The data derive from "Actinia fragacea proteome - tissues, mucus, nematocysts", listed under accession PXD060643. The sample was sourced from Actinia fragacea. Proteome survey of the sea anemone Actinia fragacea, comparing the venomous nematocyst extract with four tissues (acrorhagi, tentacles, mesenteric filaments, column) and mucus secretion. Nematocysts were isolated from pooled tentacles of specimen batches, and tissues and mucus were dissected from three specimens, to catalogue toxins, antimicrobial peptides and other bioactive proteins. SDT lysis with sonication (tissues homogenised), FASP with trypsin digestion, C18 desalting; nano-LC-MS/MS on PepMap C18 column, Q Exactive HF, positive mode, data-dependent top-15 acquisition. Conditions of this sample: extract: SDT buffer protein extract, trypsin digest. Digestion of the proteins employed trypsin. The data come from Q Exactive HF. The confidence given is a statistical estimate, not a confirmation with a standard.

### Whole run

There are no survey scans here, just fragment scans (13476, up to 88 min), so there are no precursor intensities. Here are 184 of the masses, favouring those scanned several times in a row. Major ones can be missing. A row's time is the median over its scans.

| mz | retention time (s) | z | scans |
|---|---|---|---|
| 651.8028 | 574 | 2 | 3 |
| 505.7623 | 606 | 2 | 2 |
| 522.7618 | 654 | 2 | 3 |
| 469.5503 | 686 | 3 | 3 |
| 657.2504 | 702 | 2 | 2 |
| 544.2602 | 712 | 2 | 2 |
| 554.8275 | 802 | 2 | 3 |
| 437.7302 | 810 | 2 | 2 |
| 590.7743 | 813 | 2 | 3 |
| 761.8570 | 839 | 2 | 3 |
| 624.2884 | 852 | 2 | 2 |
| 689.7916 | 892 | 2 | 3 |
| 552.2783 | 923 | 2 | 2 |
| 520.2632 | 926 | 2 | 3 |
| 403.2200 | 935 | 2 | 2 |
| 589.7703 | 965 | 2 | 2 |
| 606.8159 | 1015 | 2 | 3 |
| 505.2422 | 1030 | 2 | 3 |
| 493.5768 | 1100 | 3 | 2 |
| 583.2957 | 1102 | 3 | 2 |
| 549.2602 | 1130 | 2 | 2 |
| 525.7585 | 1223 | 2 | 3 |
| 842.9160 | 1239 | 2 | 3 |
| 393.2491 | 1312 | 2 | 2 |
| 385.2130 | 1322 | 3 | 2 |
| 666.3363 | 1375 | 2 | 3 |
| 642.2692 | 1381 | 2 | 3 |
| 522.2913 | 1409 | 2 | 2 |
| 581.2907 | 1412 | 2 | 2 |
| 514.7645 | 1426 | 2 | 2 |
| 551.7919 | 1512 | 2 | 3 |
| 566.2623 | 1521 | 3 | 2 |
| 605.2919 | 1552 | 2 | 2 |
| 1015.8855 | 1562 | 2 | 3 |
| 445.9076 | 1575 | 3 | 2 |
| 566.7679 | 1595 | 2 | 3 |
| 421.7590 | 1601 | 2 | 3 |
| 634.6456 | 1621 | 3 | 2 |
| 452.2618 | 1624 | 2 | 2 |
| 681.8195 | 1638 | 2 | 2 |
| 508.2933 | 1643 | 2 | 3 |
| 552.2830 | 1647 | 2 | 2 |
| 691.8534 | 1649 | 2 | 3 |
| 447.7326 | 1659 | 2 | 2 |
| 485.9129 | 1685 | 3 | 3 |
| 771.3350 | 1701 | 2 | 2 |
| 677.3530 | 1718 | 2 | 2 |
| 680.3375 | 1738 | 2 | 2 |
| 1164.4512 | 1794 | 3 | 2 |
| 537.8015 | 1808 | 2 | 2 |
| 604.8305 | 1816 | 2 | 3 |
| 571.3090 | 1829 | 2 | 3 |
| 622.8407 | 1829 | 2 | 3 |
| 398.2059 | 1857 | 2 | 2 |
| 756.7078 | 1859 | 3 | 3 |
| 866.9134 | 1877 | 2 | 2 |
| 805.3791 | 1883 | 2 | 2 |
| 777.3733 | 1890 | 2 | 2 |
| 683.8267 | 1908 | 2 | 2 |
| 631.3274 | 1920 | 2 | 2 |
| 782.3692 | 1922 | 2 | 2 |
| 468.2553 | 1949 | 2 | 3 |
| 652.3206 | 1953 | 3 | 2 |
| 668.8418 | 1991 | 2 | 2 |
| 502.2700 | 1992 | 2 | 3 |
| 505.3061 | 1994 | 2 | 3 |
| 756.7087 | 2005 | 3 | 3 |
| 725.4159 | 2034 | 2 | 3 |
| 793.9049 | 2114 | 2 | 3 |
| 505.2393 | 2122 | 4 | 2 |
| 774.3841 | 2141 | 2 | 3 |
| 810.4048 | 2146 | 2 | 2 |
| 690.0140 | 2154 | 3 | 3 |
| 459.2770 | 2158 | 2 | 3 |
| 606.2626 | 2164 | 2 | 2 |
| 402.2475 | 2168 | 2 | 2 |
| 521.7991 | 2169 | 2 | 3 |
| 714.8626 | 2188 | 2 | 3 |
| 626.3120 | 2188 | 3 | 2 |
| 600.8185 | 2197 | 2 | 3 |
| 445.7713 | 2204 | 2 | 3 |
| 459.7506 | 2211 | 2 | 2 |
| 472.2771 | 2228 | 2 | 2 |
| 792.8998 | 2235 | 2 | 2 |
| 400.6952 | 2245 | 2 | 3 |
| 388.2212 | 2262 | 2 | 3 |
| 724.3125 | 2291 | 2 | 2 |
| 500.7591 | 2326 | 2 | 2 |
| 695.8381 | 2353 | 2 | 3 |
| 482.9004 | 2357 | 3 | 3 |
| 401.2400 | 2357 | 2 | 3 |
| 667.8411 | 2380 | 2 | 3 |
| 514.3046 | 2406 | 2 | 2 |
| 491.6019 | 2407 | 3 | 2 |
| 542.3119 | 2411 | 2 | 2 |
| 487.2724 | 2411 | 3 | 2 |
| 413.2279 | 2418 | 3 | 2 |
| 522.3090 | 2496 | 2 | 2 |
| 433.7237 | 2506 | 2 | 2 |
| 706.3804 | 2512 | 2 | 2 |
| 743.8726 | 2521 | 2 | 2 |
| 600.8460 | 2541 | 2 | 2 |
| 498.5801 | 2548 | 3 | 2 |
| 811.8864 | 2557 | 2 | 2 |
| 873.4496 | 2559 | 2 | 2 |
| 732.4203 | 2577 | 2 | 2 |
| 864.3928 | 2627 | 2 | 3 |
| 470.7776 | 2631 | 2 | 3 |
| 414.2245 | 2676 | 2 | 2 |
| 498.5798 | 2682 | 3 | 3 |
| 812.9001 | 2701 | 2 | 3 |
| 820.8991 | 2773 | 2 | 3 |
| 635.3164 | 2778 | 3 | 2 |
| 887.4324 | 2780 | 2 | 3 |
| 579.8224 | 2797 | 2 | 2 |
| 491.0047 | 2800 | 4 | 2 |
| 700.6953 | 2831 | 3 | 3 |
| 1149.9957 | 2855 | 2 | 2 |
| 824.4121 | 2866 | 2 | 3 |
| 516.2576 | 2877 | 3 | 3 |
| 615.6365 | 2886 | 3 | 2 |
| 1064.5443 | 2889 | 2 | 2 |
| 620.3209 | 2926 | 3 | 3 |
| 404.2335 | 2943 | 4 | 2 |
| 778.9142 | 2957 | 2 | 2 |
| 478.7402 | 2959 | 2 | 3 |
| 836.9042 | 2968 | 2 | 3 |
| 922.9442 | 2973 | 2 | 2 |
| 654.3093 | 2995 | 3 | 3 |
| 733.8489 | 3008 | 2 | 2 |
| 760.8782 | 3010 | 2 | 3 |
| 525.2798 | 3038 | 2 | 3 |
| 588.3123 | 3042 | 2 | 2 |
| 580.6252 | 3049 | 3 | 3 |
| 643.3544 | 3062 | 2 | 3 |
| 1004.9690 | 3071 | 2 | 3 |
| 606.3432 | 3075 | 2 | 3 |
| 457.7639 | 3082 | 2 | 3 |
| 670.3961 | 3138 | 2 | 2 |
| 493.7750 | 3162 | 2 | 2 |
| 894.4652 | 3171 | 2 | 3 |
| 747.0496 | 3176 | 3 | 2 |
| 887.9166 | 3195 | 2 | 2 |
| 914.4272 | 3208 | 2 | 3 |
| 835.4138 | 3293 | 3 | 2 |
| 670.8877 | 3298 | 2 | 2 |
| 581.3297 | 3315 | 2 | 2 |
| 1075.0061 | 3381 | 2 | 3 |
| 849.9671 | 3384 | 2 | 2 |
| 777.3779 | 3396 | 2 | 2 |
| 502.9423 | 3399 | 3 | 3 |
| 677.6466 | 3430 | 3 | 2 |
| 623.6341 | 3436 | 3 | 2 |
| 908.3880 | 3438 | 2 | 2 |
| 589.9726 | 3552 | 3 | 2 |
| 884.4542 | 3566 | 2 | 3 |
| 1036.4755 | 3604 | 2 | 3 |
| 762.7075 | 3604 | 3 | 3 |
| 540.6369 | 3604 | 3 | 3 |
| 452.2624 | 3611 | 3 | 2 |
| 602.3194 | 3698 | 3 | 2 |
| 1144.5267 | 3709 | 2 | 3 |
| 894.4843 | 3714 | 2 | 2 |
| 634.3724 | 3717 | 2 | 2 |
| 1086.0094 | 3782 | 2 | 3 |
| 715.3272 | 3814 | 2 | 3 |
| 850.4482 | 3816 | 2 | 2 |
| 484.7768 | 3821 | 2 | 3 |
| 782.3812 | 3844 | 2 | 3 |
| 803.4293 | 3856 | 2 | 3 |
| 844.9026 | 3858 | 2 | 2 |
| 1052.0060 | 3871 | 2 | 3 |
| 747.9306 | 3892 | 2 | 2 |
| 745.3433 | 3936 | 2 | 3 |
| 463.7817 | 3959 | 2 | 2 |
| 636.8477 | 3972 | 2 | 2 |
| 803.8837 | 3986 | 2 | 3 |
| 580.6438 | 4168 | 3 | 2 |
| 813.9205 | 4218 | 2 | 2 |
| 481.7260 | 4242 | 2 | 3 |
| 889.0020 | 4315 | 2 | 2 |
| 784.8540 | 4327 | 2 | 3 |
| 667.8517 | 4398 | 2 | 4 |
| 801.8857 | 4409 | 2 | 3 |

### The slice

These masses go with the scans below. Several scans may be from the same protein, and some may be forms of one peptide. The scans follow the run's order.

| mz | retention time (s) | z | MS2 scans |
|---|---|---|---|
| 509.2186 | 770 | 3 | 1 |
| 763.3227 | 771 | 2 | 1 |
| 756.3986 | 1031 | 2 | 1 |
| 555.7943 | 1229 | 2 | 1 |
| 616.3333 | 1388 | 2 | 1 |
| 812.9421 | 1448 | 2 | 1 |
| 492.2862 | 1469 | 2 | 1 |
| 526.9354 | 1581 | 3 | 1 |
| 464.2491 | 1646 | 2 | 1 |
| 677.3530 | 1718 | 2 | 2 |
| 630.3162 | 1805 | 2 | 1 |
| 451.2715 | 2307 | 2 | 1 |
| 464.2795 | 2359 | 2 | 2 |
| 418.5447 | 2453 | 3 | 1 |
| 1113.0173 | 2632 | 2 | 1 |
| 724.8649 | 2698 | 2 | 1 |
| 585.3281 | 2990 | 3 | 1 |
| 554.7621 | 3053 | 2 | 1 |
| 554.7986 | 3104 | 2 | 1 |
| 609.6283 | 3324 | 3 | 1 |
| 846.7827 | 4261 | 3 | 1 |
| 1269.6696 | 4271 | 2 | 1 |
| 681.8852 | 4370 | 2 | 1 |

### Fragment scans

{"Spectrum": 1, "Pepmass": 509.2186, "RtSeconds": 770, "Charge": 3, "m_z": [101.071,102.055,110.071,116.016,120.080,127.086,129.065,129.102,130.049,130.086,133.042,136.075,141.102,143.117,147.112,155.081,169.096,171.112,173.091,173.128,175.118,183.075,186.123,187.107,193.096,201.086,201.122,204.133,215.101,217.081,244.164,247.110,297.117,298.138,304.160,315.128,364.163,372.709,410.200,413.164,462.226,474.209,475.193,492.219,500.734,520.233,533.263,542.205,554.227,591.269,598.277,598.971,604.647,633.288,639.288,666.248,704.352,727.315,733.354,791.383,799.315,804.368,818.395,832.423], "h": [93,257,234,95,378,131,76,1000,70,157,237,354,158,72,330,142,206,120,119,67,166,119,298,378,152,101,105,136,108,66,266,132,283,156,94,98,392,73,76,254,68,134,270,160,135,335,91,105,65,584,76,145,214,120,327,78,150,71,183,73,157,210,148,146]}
Peptide: GKPAEDEC(+57.02)FQC(+57.02)GK
Probability correct: 99%
Protein: RNA-binding protein lark-like isoform X1 (LOC116299349, A0A6P8I5L5, Actinia tenebrosa)
Labelled peaks: 101.071 = immonium Q; 102.055 = immonium E; 120.080 = immonium F; 129.102 = y1-18; 130.086 = y1-17; 133.042 = immonium C(cam); 147.112 = y1; 169.096 = b2-17; 186.123 = b2; 187.107 = y2-17; 204.133 = y2; 298.138 = internal PAE; 364.163 = y3; 413.164 = internal PAED; 474.209 = y4-18; 475.193 = y4-17; 492.219 = y4; 542.205 = internal PAEDE; 598.277 = b6; 639.288 = y5; 727.315 = b7; 799.315 = y6

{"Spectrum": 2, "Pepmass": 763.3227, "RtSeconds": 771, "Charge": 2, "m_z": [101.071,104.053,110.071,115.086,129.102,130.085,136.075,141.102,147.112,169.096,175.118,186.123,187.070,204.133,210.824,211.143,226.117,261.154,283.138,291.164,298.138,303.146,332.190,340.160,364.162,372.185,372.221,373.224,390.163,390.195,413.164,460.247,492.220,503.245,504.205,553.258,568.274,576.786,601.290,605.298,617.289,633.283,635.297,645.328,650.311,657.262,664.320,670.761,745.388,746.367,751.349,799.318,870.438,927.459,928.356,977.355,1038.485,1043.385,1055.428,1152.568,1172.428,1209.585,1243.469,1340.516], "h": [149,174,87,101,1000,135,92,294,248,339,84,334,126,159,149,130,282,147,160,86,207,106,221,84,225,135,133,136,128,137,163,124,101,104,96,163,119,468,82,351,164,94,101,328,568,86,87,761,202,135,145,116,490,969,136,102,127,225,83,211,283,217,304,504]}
The same neutral mass as scan 1, at another charge and at about the same time. Shared peaks include scan 1's b2, y1, y2, y3, y4 and y6.
Peptide: GKPAEDEC(+57.02)FQC(+57.02)GK
Probability correct: 99%
Protein: RNA-binding protein lark-like isoform X1 (LOC116299349, A0A6P8I5L5, Actinia tenebrosa)
Labelled peaks: 101.071 = immonium Q; 129.102 = y1-18; 130.085 = y1-17; 147.112 = y1; 169.096 = b2-17; 186.123 = b2; 204.133 = y2; 298.138 = internal PAE; 364.162 = y3; 413.164 = internal PAED; 492.220 = y4; 670.761 = y11(2+); 799.318 = y6; 928.356 = y7; 1043.385 = y8; 1172.428 = y9; 1243.469 = y10; 1340.516 = y11

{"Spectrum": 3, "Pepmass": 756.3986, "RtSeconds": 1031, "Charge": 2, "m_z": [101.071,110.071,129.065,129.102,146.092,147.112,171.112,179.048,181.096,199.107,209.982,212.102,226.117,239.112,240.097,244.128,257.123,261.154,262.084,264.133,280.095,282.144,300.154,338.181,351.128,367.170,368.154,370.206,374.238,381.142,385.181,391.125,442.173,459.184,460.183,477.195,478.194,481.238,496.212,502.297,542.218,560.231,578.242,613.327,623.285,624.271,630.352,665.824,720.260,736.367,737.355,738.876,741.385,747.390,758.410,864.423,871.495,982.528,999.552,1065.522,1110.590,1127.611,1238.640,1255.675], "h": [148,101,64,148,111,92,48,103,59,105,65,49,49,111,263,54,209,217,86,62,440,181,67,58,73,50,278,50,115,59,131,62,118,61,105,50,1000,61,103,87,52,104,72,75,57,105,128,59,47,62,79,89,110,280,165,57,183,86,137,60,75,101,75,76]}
Peptide: QQQQQLQQQINK
Probability correct: 99%
Protein: Splicing factor 3B subunit 2-like isoform X1 (LOC116292718, A0A6P8HTC4, Actinia tenebrosa)
Labelled peaks: 101.071 = a1; 129.102 = y1-18; 147.112 = y1; 239.112 = b2-18; 240.097 = b2-17; 244.128 = y2-17; 257.123 = b2; 261.154 = y2; 367.170 = b3-18; 368.154 = b3-17; 370.206 = internal QQL; 374.238 = y3; 385.181 = b3; 496.212 = b4-17; 502.297 = y4; 613.327 = y5-17; 623.285 = b5-18; 624.271 = b5-17; 630.352 = y5; 736.367 = b6-18; 737.355 = b6-17; 741.385 = y6-17; 747.390 = parent-18(2+); 758.410 = y6; 864.423 = b7-18; 871.495 = y7; 982.528 = y8-17; 999.552 = y8; 1110.590 = y9-17; 1127.611 = y9; 1238.640 = y10-17; 1255.675 = y10

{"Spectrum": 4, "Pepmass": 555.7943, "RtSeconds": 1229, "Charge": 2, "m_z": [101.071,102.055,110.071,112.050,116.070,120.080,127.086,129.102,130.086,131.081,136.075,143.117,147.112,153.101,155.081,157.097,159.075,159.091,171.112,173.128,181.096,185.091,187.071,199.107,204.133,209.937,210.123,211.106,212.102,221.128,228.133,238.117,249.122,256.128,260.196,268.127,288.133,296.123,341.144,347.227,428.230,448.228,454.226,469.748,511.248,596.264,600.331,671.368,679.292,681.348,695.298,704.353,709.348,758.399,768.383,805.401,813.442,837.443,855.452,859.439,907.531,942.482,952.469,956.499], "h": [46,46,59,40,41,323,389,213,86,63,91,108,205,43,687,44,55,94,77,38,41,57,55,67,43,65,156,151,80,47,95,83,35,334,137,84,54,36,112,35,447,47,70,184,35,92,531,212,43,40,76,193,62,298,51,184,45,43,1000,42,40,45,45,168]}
Peptide: GPTPSAPNELK
Probability correct: 99%
Protein: RNA-binding protein lark-like isoform X1 (LOC116299349, A0A6P8I5L5, Actinia tenebrosa)
Labelled peaks: 102.055 = immonium E; 127.086 = a2; 129.102 = y1-18; 130.086 = y1-17; 131.081 = internal SA-28; 147.112 = y1; 155.081 = b2; 157.097 = internal PS-28; 159.075 = internal SA; 171.112 = internal PT-28; 181.096 = internal PT-18; 185.091 = internal PS; 199.107 = internal PT; 212.102 = internal PN; 228.133 = a3; 238.117 = b3-18; 256.128 = b3; 260.196 = y2; 341.144 = internal PNE; 428.230 = y8(2+); 454.226 = internal PNEL; 469.748 = y9-18(2+); 511.248 = b6; 596.264 = internal PSAPNE; 600.331 = y5; 671.368 = y6; 758.399 = y7; 837.443 = y8-18; 855.452 = y8; 956.499 = y9

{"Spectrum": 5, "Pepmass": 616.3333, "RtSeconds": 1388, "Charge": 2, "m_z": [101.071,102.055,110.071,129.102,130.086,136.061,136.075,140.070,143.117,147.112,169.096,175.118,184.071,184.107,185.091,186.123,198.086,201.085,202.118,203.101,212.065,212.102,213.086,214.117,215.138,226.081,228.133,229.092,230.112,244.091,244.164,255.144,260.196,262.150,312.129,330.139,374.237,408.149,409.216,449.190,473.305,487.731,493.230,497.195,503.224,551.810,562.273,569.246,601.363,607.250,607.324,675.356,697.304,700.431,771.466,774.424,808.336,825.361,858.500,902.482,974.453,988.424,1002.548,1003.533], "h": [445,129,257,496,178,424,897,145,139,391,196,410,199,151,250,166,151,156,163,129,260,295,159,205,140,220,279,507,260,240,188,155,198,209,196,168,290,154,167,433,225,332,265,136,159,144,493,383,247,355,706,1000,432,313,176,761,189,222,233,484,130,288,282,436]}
Peptide: QTGSSAVQVNLK
Probability correct: 99%
Protein: Mucin-like protein (LOC116303581, A0A6P8IQ32, Actinia tenebrosa)
Labelled peaks: 101.071 = a1; 129.102 = y1-18; 130.086 = y1-17; 147.112 = y1; 202.118 = a2; 212.102 = b2-18; 213.086 = b2-17; 230.112 = b2; 260.196 = y2; 374.237 = y3; 473.305 = y4; 601.363 = y5; 607.324 = parent-18(2+); 700.431 = y6; 771.466 = y7; 858.500 = y8; 1002.548 = y10
Looks chimeric with: NNTQVLINC(+57.02)R, charge 2, m/z 616.31; its peaks: 175.118 = y1; 229.092 = b2; 330.139 = b3; 449.190 = y3; 562.273 = y4; 675.356 = y5; 774.424 = y6; 902.482 = y7; 1003.533 = y8

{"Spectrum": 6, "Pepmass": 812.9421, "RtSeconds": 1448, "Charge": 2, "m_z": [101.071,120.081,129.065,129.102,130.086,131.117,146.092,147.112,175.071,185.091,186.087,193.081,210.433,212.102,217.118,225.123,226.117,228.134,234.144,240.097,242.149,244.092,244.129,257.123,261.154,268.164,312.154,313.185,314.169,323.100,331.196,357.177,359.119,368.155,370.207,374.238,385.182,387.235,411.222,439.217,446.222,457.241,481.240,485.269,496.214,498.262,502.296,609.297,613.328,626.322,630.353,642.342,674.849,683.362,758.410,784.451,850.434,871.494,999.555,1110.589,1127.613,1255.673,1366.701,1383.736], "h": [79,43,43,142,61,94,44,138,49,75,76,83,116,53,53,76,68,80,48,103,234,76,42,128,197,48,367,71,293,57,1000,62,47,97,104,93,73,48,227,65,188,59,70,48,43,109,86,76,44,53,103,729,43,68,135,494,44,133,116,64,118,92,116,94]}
Against scan 3, this peptide measures about 113.09 Da heavier. The peaks in common include scan 3's y3, y4, y5, y6, y7, y8, y9 and y10. Shifted by that mass: scan 3's b2 to 370.207 (b3 here), b3 to 498.262 (b4 here).
Peptide: LQQQQQLQQQINK
Probability correct: 99%
Protein: Splicing factor 3B subunit 2-like isoform X1 (LOC116292718, A0A6P8HTC4, Actinia tenebrosa)
Labelled peaks: 101.071 = immonium Q; 129.102 = y1-18; 130.086 = y1-17; 147.112 = y1; 225.123 = b2-17; 242.149 = b2; 244.129 = y2-17; 261.154 = y2; 370.207 = b3; 374.238 = y3; 385.182 = internal QQQ; 481.240 = b4-17; 485.269 = y4-17; 498.262 = b4; 502.296 = y4; 609.297 = b5-17; 613.328 = y5-17; 626.322 = b5; 630.353 = y5; 758.410 = y6; 850.434 = b7-17; 871.494 = y7; 999.555 = y8; 1110.589 = y9-17; 1127.613 = y9; 1255.673 = y10; 1366.701 = y11-17; 1383.736 = y11

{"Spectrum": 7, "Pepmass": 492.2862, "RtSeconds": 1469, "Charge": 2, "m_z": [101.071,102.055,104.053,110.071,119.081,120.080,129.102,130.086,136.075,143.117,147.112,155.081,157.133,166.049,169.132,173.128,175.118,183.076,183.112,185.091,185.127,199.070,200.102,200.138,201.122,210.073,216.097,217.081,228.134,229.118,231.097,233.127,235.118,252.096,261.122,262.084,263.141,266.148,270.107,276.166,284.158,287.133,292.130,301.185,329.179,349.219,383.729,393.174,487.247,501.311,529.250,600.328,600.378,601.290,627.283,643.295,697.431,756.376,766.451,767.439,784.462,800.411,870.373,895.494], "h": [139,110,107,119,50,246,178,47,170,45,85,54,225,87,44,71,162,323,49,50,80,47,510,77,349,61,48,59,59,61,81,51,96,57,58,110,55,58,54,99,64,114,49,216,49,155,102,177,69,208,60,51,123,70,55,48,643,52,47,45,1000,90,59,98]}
Peptide: AQSPVNIVR
Probability correct: 99%
Protein: Carbonic anhydrase (LOC116306277, A0A6P8IXM9, Actinia tenebrosa)
Labelled peaks: 101.071 = immonium Q; 175.118 = y1; 183.076 = b2-17; 185.091 = internal SP; 200.102 = b2; 200.138 = internal NI-28; 216.097 = internal QS; 228.134 = internal NI; 266.148 = internal SPV-18; 270.107 = b3-17; 284.158 = internal SPV; 287.133 = b3; 349.219 = y6(2+); 383.729 = y7-18(2+); 501.311 = y4; 600.378 = y5; 697.431 = y6; 766.451 = y7-18; 767.439 = y7-17; 784.462 = y7; 895.494 = y8-17

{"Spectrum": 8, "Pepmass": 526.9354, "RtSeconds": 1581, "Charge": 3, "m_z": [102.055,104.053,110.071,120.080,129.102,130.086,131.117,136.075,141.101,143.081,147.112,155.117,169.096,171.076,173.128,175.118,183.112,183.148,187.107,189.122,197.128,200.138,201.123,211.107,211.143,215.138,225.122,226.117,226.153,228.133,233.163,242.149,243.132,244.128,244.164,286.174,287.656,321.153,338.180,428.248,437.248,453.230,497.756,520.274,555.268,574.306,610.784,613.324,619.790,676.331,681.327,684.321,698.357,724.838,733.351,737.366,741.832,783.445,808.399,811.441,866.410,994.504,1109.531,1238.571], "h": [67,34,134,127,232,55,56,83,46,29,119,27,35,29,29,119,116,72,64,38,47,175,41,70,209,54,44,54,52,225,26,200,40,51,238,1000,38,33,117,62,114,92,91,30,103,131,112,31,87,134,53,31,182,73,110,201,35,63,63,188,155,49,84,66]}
Peptide: INLEDKEYHVYR
Probability correct: 99%
Protein: 10 kDa heat shock protein, mitochondrial (LOC116296732, A0A6P8I6K1, Actinia tenebrosa)
Labelled peaks: 102.055 = immonium E; 110.071 = immonium H; 136.075 = immonium Y; 175.118 = y1; 200.138 = a2; 211.107 = b2-17; 228.133 = b2; 287.656 = y4(2+); 321.153 = y2-17; 338.180 = y2; 437.248 = y3; 453.230 = b4-17; 497.756 = y7(2+); 555.268 = y8(2+); 574.306 = y4; 610.784 = y9-18(2+); 619.790 = y9(2+); 676.331 = y10(2+); 724.838 = y11-17(2+); 733.351 = y11(2+); 737.366 = y5; 866.410 = y6; 994.504 = y7; 1109.531 = y8; 1238.571 = y9

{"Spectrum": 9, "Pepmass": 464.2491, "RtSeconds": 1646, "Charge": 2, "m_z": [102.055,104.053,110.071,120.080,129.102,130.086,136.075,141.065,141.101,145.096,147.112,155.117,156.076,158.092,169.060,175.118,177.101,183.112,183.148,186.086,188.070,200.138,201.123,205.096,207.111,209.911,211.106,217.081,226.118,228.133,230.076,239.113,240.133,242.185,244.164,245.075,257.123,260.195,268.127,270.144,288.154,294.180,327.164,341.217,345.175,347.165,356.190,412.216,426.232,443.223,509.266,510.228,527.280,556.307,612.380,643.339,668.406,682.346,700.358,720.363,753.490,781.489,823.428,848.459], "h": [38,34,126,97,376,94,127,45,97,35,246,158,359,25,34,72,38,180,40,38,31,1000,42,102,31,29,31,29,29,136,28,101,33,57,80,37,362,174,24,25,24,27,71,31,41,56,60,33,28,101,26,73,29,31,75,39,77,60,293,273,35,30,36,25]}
Peptide: NIGSLSVTH
Probability correct: 99%
Protein: Metalloendopeptidase (LOC116293897, A0A6P8HLH9, Actinia tenebrosa)
Labelled peaks: 110.071 = immonium H; 156.076 = y1; 183.112 = internal SL-18; 200.138 = a2; 201.123 = internal SL; 211.106 = b2-17; 228.133 = b2; 239.113 = y2-18; 257.123 = y2; 268.127 = b3-17; 270.144 = internal SLS-18; 288.154 = internal SLS; 345.175 = internal GSLS; 356.190 = y3; 443.223 = y4; 556.307 = y5; 643.339 = y6; 682.346 = y7-18; 700.358 = y7

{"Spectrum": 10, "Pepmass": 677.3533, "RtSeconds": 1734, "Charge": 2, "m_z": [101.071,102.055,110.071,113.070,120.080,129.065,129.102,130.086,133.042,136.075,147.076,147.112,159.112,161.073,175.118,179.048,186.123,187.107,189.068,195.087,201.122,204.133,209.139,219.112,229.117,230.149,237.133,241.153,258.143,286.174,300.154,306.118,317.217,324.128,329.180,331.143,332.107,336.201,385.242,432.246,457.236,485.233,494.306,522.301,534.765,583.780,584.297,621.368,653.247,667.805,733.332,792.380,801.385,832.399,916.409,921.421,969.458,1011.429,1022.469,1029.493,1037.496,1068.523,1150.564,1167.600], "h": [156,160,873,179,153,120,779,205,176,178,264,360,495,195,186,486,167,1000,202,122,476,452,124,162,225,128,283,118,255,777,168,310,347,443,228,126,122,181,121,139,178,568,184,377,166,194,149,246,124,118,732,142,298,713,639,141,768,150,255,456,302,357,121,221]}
Peptide: SVVVHVGEDDLGK
Probability correct: 99%
Protein: Superoxide dismutase [Cu-Zn] (LOC116305326, A0A6P8IYQ1, Actinia tenebrosa)
Labelled peaks: 102.055 = immonium E; 110.071 = immonium H; 129.102 = y1-18; 130.086 = y1-17; 147.112 = y1; 159.112 = a2; 186.123 = y2-18; 187.107 = b2; 201.122 = internal DL-28; 204.133 = y2; 209.139 = internal VH-28; 229.117 = internal DL; 237.133 = internal VH; 286.174 = b3; 317.217 = y3; 336.201 = internal VVH; 385.242 = b4; 432.246 = y4; 485.233 = y9(2+); 494.306 = a5; 522.301 = b5; 534.765 = y10(2+); 584.297 = y11(2+); 621.368 = b6; 733.332 = y7; 832.399 = y8; 969.458 = y9; 1068.523 = y10; 1150.564 = b11; 1167.600 = y11

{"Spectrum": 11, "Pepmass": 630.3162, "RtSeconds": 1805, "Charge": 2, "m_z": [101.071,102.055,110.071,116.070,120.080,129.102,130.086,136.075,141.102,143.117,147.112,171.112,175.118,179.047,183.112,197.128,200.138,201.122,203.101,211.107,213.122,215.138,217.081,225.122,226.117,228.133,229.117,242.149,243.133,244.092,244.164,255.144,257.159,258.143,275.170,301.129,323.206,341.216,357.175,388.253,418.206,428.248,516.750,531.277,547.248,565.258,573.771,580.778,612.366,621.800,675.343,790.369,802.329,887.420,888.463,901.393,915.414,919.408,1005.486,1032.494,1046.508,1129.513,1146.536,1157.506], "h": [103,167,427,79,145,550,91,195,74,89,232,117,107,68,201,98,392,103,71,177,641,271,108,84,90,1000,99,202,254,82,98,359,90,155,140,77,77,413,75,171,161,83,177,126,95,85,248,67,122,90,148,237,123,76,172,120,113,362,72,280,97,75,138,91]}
Against scan 8, this peptide measures about 319.17 Da lighter. Shared peaks include that scan's b2. Moved by the same mass: that scan's y4 to 255.144 (y2 here), y5 to 418.206 (y3 here), y6 to 547.248 (y4 here), y7 to 675.343 (y5 here), y8 to 790.369 (y6 here).
Peptide: INLEDKEYHV
Probability correct: 99%
Protein: 10 kDa heat shock protein, mitochondrial (LOC116296732, A0A6P8I6K1, Actinia tenebrosa)
Labelled peaks: 102.055 = immonium E; 110.071 = immonium H; 136.075 = immonium Y; 200.138 = a2; 211.107 = b2-17; 215.138 = internal LE-28; 225.122 = internal LE-18; 228.133 = b2; 243.133 = internal LE; 255.144 = y2; 258.143 = internal KE; 301.129 = internal YH; 323.206 = b3-18; 341.216 = b3; 357.175 = internal NLE; 418.206 = y3; 516.750 = y8(2+); 547.248 = y4; 565.258 = y9-17(2+); 573.771 = y9(2+); 621.800 = parent-17(2+); 675.343 = y5; 790.369 = y6; 901.393 = y7-18; 919.408 = y7; 1005.486 = b8; 1032.494 = y8; 1129.513 = y9-17; 1146.536 = y9

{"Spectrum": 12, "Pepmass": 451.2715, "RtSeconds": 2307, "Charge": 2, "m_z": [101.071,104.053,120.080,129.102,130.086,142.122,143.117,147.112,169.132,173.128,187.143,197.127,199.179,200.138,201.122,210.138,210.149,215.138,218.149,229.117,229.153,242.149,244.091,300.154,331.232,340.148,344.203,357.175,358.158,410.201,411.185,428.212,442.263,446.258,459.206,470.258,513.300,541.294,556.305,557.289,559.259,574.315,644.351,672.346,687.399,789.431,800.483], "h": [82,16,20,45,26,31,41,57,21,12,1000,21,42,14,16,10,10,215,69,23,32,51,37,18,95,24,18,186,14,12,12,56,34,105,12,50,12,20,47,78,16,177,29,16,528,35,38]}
Peptide: TLIQDLAK
Probability correct: 99%
Protein: Uncharacterized protein LOC116298266 (LOC116298266, A0A6P8I4W3, Actinia tenebrosa)
Labelled peaks: 101.071 = immonium Q; 129.102 = y1-18; 130.086 = y1-17; 147.112 = y1; 187.143 = a2; 197.127 = b2-18; 200.138 = y2-18; 201.122 = y2-17; 215.138 = b2; 218.149 = y2; 229.117 = internal DL; 242.149 = internal IQ; 244.091 = internal QD; 300.154 = internal DLA; 331.232 = y3; 344.203 = y6(2+); 357.175 = internal IQD; 428.212 = internal QDLA; 442.263 = parent-18(2+); 446.258 = y4; 470.258 = internal LIQD; 556.305 = y5-18; 557.289 = y5-17; 574.315 = y5; 687.399 = y6; 800.483 = y7

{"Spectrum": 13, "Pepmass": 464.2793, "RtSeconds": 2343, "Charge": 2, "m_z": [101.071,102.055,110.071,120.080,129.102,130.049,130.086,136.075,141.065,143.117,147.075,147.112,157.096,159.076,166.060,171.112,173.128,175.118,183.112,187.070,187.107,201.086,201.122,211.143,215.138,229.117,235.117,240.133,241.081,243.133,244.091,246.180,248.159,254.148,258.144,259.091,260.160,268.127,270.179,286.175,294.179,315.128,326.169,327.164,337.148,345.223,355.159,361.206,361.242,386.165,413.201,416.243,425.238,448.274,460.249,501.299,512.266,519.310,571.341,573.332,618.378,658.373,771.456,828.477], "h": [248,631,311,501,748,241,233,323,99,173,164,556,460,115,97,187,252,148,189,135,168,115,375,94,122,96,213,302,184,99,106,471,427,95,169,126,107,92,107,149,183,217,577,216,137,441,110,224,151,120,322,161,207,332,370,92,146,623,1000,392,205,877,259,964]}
Peptide: VGLSPLDVK
Probability correct: 99%
Protein: Metalloendopeptidase (LOC116293897, A0A6P8HLH9, Actinia tenebrosa)
Labelled peaks: 129.102 = a2; 130.086 = y1-17; 147.112 = y1; 157.096 = b2; 240.133 = internal GLS-18; 246.180 = y2; 258.144 = internal GLS; 270.179 = b3; 286.175 = y5(2+); 326.169 = internal PLD; 361.206 = y3; 413.201 = internal SPLD; 425.238 = internal PLDV; 571.341 = y5; 658.373 = y6; 771.456 = y7; 828.477 = y8

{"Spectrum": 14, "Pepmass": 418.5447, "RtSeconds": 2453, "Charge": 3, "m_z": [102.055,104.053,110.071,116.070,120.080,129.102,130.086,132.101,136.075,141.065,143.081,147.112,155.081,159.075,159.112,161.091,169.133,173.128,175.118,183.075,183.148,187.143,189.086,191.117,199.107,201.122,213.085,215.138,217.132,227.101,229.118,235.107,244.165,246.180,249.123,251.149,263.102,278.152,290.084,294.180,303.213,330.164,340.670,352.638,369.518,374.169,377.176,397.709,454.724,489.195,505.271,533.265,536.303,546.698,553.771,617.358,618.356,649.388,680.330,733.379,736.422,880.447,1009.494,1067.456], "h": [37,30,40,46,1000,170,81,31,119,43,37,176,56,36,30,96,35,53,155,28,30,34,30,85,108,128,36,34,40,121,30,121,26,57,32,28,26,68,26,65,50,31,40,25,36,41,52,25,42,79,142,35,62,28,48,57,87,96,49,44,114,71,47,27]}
Peptide: FPEFDLSDRK
Probability correct: 99%
Protein: Protein DEK-like (LOC116304115, A0A6P8IRP1, Actinia tenebrosa)
Labelled peaks: 102.055 = immonium E; 120.080 = immonium F; 129.102 = y1-18; 130.086 = y1-17; 147.112 = y1; 217.132 = a2; 303.213 = y2; 369.518 = y9(3+); 374.169 = b3; 489.195 = internal PEFD; 505.271 = y4; 553.771 = y9(2+); 618.356 = y5; 733.379 = y6; 880.447 = y7; 1009.494 = y8

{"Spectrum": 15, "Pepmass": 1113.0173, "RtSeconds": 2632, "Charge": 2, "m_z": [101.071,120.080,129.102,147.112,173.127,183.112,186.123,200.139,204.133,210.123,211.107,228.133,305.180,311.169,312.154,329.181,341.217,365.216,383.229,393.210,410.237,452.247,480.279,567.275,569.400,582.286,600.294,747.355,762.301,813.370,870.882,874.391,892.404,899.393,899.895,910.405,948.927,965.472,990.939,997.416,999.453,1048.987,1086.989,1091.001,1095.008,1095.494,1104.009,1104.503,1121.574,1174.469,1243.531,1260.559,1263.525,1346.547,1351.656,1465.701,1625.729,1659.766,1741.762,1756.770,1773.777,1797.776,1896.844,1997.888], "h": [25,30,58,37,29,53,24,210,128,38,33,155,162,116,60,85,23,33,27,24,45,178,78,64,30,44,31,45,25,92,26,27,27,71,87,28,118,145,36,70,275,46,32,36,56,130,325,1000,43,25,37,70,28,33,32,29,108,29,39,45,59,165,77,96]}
Peptide: QVTVGDC(+57.02)NTERPGMIDFTGK
Probability correct: 99%
Protein: Acyl-CoA-binding protein-like (LOC116298362, A0A6P8I5E6, Actinia tenebrosa)
Labelled peaks: 101.071 = a1; 120.080 = immonium F; 129.102 = y1-18; 147.112 = y1; 186.123 = y2-18; 200.139 = a2; 204.133 = y2; 210.123 = b2-18; 211.107 = b2-17; 228.133 = b2; 305.180 = y3; 311.169 = b3-18; 312.154 = b3-17; 329.181 = b3; 410.237 = b4-18; 452.247 = y4; 567.275 = y5; 582.286 = b6-18; 600.294 = b6; 813.370 = y14(2+); 870.882 = y15(2+); 899.393 = y16(2+); 899.895 = y16(2+) iso1; 948.927 = y17(2+); 965.472 = y9; 990.939 = y18-17(2+); 999.453 = y18(2+); 1048.987 = y19(2+); 1104.009 = parent-18(2+); 1104.503 = parent-17(2+); 1121.574 = y10; 1243.531 = b11-17; 1260.559 = b11; 1351.656 = y12; 1465.701 = y13; 1625.729 = y14; 1773.777 = b16; 1797.776 = y16; 1896.844 = y17; 1997.888 = y18

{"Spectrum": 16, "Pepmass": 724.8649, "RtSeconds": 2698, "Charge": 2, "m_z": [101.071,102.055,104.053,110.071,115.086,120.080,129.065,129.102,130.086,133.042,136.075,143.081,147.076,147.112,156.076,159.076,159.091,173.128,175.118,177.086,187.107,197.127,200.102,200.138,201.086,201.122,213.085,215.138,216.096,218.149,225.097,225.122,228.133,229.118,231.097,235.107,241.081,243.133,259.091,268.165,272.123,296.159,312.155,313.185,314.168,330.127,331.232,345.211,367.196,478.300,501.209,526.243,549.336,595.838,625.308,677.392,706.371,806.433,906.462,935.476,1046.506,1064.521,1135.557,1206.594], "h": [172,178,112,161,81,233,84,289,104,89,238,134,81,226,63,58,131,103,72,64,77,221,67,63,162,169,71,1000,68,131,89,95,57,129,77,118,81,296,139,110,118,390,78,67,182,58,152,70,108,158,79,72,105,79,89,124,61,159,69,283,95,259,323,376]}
Peptide: EIAAEEEQAFLAK
Probability correct: 99%
Protein: Dynein light intermediate chain (LOC116299666, A0A6P8I6Q0, Actinia tenebrosa)
Labelled peaks: 101.071 = immonium Q; 102.055 = a1; 115.086 = internal AA-28; 120.080 = immonium F; 129.102 = y1-18; 130.086 = y1-17; 143.081 = internal AA; 147.112 = y1; 200.102 = internal QA; 200.138 = y2-18; 201.086 = internal AE; 201.122 = y2-17; 215.138 = a2; 218.149 = y2; 225.122 = b2-18; 231.097 = internal EE-28; 241.081 = internal EE-18; 243.133 = b2; 259.091 = internal EE; 272.123 = internal AAE; 296.159 = b3-18; 314.168 = b3; 330.127 = internal AEE; 331.232 = y3; 367.196 = b4-18; 478.300 = y4; 549.336 = y5; 677.392 = y6; 806.433 = y7; 935.476 = y8; 1046.506 = y9-18; 1064.521 = y9; 1135.557 = y10; 1206.594 = y11

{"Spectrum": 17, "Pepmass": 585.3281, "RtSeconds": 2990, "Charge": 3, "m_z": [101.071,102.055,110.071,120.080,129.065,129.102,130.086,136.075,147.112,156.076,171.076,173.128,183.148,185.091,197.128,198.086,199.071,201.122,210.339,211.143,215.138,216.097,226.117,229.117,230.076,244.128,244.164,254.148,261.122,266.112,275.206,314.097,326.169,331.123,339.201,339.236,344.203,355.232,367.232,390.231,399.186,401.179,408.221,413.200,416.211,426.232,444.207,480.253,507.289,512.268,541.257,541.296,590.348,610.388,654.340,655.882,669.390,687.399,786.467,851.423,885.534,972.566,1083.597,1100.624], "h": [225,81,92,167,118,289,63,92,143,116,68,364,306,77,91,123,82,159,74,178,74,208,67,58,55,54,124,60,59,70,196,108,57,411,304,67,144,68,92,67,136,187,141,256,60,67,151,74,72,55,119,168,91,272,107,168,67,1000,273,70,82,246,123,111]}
Peptide: TNDLPIQSVVPSLDKK
Probability correct: 99%
Protein: Heat shock 70 kDa protein 4-like isoform X1 (LOC116299018, A0A6P8I4K5, Actinia tenebrosa)
Labelled peaks: 101.071 = immonium Q; 129.102 = y1-18; 130.086 = y1-17; 147.112 = y1; 173.128 = internal SL-28; 183.148 = internal LP-28; 185.091 = internal PS; 197.128 = internal VP; 198.086 = b2-18; 199.071 = b2-17; 201.122 = internal SL; 211.143 = internal LP; 216.097 = b2; 229.117 = internal DL; 230.076 = internal ND; 244.128 = internal DK; 275.206 = y2; 314.097 = b3-17; 326.169 = internal DLP; 331.123 = b3; 339.201 = internal PIQ; 344.203 = y6(2+); 390.231 = y3; 413.200 = internal PSLD; 416.211 = a4; 426.232 = internal PIQS; 444.207 = b4; 541.257 = b5; 541.296 = internal PSLDK; 590.348 = y5; 654.340 = b6; 655.882 = y12(2+); 669.390 = y6-18; 687.399 = y6; 786.467 = y7; 851.423 = b8-18; 885.534 = y8; 972.566 = y9; 1083.597 = y10-17; 1100.624 = y10

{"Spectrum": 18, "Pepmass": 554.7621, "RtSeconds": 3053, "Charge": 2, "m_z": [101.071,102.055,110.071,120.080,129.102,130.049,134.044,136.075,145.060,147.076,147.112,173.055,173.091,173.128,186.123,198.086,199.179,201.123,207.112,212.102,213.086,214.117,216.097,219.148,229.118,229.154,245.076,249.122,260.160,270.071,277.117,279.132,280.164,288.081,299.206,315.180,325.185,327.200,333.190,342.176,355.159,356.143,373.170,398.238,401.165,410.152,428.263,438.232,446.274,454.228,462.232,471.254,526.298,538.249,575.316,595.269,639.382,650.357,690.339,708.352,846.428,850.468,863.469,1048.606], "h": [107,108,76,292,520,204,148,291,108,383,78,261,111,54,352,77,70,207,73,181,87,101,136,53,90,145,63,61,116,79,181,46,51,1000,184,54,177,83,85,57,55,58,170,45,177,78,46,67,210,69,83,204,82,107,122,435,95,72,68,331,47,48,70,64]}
Peptide: DGDILGKFED
Probability correct: 99%
Protein: 10 kDa heat shock protein, mitochondrial (LOC116296732, A0A6P8I6K1, Actinia tenebrosa)
Labelled peaks: 102.055 = immonium E; 120.080 = immonium F; 134.044 = y1; 145.060 = a2; 173.055 = b2; 245.076 = y2-18; 270.071 = b3-18; 288.081 = b3; 299.206 = internal LGK; 333.190 = internal GKF; 373.170 = a4; 401.165 = b4; 410.152 = y3; 446.274 = internal LGKF; 462.232 = internal GKFE; 538.249 = y4; 595.269 = y5; 690.339 = y6-18; 708.352 = y6; 846.428 = b8

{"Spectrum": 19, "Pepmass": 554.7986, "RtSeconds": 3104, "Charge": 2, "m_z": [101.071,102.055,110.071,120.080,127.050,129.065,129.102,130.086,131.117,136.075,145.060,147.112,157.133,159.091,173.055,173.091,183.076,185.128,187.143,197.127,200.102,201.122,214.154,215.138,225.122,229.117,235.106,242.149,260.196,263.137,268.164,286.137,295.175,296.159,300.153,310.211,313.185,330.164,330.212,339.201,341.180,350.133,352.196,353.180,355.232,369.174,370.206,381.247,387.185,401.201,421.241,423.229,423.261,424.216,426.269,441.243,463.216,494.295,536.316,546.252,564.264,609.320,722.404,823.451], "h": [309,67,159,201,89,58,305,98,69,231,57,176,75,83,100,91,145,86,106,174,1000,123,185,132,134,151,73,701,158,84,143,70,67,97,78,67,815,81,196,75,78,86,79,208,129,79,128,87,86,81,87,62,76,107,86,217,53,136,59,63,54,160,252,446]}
Peptide: GDITLDAYLK
Probability correct: 99%
Protein: Twinfilin (LOC116298198, A0A6P8I3L8, Actinia tenebrosa)
Labelled peaks: 129.102 = y1-18; 130.086 = y1-17; 136.075 = immonium Y; 145.060 = a2; 147.112 = y1; 173.055 = b2; 260.196 = y2; 286.137 = b3; 296.159 = y5-18(2+); 300.153 = internal LDA; 330.164 = internal DIT; 350.133 = internal DAY; 369.174 = b4-18; 387.185 = b4; 401.201 = internal TLDA; 423.261 = y3; 463.216 = internal LDAY; 494.295 = y4; 609.320 = y5; 722.404 = y6; 823.451 = y7

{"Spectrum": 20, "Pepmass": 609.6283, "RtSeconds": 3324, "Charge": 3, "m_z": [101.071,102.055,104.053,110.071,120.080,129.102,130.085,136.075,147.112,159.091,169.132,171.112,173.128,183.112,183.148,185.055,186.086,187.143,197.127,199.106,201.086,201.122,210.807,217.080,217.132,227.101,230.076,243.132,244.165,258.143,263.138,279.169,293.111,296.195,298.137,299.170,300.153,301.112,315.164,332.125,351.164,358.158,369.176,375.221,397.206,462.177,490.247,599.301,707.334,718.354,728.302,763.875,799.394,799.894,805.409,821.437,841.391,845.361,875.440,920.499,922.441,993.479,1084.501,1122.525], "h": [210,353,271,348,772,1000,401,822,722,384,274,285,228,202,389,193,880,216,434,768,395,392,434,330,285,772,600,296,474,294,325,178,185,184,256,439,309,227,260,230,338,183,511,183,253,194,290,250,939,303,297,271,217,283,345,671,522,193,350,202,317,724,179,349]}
Peptide: DNAISELDKLSEDSYK
Probability correct: 99%
Protein: 14-3-3-like protein (LOC116304787, A0A6P8IWK4, Actinia tenebrosa)
Labelled peaks: 102.055 = immonium E; 129.102 = y1-18; 130.085 = y1-17; 136.075 = immonium Y; 147.112 = y1; 199.106 = y3(2+); 230.076 = b2; 299.170 = internal NAI; 301.112 = b3; 358.158 = internal ELD; 397.206 = y3; 599.301 = y10(2+); 707.334 = y12(2+); 728.302 = y6; 763.875 = y13(2+); 799.394 = y14(2+); 799.894 = y14(2+) iso1; 841.391 = y7; 1084.501 = y9

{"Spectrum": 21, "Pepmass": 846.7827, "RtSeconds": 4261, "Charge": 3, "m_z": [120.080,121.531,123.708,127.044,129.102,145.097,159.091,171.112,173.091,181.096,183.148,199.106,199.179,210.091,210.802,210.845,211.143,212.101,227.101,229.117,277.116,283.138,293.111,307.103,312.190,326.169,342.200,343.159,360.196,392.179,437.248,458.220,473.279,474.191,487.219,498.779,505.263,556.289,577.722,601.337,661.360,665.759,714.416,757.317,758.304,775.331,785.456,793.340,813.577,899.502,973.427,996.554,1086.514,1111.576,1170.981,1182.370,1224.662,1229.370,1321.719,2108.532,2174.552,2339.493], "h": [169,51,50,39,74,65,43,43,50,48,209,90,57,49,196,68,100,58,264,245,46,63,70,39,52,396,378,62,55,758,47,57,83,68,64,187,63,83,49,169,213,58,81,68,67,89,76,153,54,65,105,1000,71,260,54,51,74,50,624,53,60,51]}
Peptide: TAFSSNGQPTIIPLDPNAIQLGQR
Probability correct: 99%
Protein: Metalloendopeptidase (LOC116293897, A0A6P8HLH9, Actinia tenebrosa)
Labelled peaks: 120.080 = immonium F; 145.097 = a2; 171.112 = internal LG; 173.091 = b2; 181.096 = internal PT-18; 183.148 = internal IP-28; 199.106 = internal PT; 211.143 = internal IP; 212.101 = internal PN; 229.117 = internal LD; 283.138 = internal GQP; 312.190 = internal PTI; 326.169 = internal PLD; 360.196 = y3; 473.279 = y4; 498.779 = y9(2+); 556.289 = y10(2+); 601.337 = y5; 661.360 = y12(2+); 714.416 = y6; 775.331 = b8-18; 785.456 = y7; 793.340 = b8; 899.502 = y8; 973.427 = b10-18; 996.554 = y9; 1086.514 = b11-18; 1111.576 = y10; 1224.662 = y11; 1321.719 = y12

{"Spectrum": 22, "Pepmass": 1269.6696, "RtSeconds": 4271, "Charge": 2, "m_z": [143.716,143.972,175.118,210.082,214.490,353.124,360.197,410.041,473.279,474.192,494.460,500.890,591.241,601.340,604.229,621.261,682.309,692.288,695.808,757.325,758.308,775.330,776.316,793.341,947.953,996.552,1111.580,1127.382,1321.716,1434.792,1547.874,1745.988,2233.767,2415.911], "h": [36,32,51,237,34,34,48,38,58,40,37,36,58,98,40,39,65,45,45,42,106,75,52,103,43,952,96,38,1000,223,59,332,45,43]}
Same neutral mass as scan 21, in a different charge state and at about the same time. The peaks in common include that scan's b8, y3, y4, y5, y9, y10 and y12.
Peptide: TAFSSNGQPTIIPLDPNAIQLGQR
Probability correct: 90%
Protein: Metalloendopeptidase (LOC116293897, A0A6P8HLH9, Actinia tenebrosa)
Labelled peaks: 175.118 = y1; 360.197 = y3; 473.279 = y4; 591.241 = b6-17; 601.340 = y5; 775.330 = b8-18; 776.316 = b8-17; 793.341 = b8; 996.552 = y9; 1111.580 = y10; 1321.716 = y12; 1434.792 = y13; 1547.874 = y14; 1745.988 = y16

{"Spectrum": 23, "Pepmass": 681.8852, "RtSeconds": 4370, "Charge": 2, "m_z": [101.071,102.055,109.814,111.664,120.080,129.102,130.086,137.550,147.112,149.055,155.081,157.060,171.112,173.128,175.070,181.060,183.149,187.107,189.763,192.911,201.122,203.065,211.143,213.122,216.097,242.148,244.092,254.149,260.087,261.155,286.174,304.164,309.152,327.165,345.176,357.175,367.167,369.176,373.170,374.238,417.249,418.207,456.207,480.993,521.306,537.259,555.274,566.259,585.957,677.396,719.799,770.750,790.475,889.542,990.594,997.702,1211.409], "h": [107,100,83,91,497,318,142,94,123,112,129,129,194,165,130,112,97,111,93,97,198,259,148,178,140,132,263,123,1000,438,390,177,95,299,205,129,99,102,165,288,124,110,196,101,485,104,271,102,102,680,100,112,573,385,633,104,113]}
Peptide: SDGLTVIGVFLNK
Probability correct: 99%
Protein: Carbonic anhydrase (LOC116306277, A0A6P8IXM9, Actinia tenebrosa)
Labelled peaks: 120.080 = immonium F; 129.102 = y1-18; 130.086 = y1-17; 147.112 = y1; 171.112 = internal GL; 173.128 = internal TV-28; 175.070 = a2; 201.122 = internal TV; 203.065 = b2; 260.087 = b3; 261.155 = y2; 304.164 = internal GVF; 345.176 = a4; 373.170 = b4; 374.238 = y3; 417.249 = internal IGVF; 456.207 = b5-18; 521.306 = y4; 555.274 = b6-18; 677.396 = y6; 790.475 = y7; 889.542 = y8; 990.594 = y9

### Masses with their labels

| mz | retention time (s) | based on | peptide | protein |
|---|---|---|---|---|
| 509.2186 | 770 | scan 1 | GKPAEDEC(+57.02)FQC(+57.02)GK | RNA-binding protein lark-like isoform X1 (A0A6P8I5L5) |
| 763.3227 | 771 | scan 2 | GKPAEDEC(+57.02)FQC(+57.02)GK | RNA-binding protein lark-like isoform X1 (A0A6P8I5L5) |
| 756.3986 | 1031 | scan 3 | QQQQQLQQQINK | Splicing factor 3B subunit 2-like isoform X1 (A0A6P8HTC4) |
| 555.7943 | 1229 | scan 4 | GPTPSAPNELK | RNA-binding protein lark-like isoform X1 (A0A6P8I5L5) |
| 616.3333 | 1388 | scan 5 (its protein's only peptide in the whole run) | QTGSSAVQVNLK | Mucin-like protein (A0A6P8IQ32) (rests on one peptide) |
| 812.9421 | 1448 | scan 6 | LQQQQQLQQQINK | Splicing factor 3B subunit 2-like isoform X1 (A0A6P8HTC4) |
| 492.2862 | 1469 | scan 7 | AQSPVNIVR | Carbonic anhydrase (A0A6P8IXM9) |
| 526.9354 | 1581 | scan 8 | INLEDKEYHVYR | 10 kDa heat shock protein, mitochondrial (A0A6P8I6K1) |
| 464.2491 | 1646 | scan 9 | NIGSLSVTH | Metalloendopeptidase (A0A6P8HLH9) |
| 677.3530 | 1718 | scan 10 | SVVVHVGEDDLGK | Superoxide dismutase [Cu-Zn] (A0A6P8IYQ1) |
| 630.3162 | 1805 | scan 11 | INLEDKEYHV | 10 kDa heat shock protein, mitochondrial (A0A6P8I6K1) |
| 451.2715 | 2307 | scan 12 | TLIQDLAK | Uncharacterized protein LOC116298266 (A0A6P8I4W3) |
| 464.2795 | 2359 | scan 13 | VGLSPLDVK | Metalloendopeptidase (A0A6P8HLH9) |
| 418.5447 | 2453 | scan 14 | FPEFDLSDRK | Protein DEK-like (A0A6P8IRP1) |
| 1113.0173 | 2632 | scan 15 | QVTVGDC(+57.02)NTERPGMIDFTGK | Acyl-CoA-binding protein-like (A0A6P8I5E6) |
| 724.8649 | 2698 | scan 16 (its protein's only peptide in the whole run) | EIAAEEEQAFLAK | Dynein light intermediate chain (A0A6P8I6Q0) (rests on one peptide) |
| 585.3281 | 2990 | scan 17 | TNDLPIQSVVPSLDKK | Heat shock 70 kDa protein 4-like isoform X1 (A0A6P8I4K5) |
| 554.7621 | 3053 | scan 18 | DGDILGKFED | 10 kDa heat shock protein, mitochondrial (A0A6P8I6K1) |
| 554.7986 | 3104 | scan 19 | GDITLDAYLK | Twinfilin (A0A6P8I3L8) |
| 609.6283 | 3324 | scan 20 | DNAISELDKLSEDSYK | 14-3-3-like protein (A0A6P8IWK4) |
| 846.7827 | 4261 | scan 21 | TAFSSNGQPTIIPLDPNAIQLGQR | Metalloendopeptidase (A0A6P8HLH9) |
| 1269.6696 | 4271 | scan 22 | TAFSSNGQPTIIPLDPNAIQLGQR | Metalloendopeptidase (A0A6P8HLH9) |
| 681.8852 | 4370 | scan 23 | SDGLTVIGVFLNK | Carbonic anhydrase (A0A6P8IXM9) |

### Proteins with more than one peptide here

- Scans 1, 2 and 4: 2 peptides of RNA-binding protein lark-like isoform X1 (LOC116299349, A0A6P8I5L5, Actinia tenebrosa). These scans cover residues 48-58 and 129-141 of its 241 residues.
- Scans 3 and 6: 2 peptides of Splicing factor 3B subunit 2-like isoform X1 (LOC116292718, A0A6P8HTC4, Actinia tenebrosa). These scans cover residues 162-174 of its 899 residues.
- Scans 7 and 23: 2 peptides of Carbonic anhydrase (LOC116306277, A0A6P8IXM9, Actinia tenebrosa). These scans cover residues 52-60 and 167-179 of its 715 residues.
- Scans 8, 11 and 18: 3 peptides of 10 kDa heat shock protein, mitochondrial (LOC116296732, A0A6P8I6K1, Actinia tenebrosa). These scans cover residues 80-101 of its 101 residues.
- Scans 9, 13, 21 and 22: 3 peptides of Metalloendopeptidase (LOC116293897, A0A6P8HLH9, Actinia tenebrosa). These scans cover residues 213-245 and 363-371 of its 436 residues.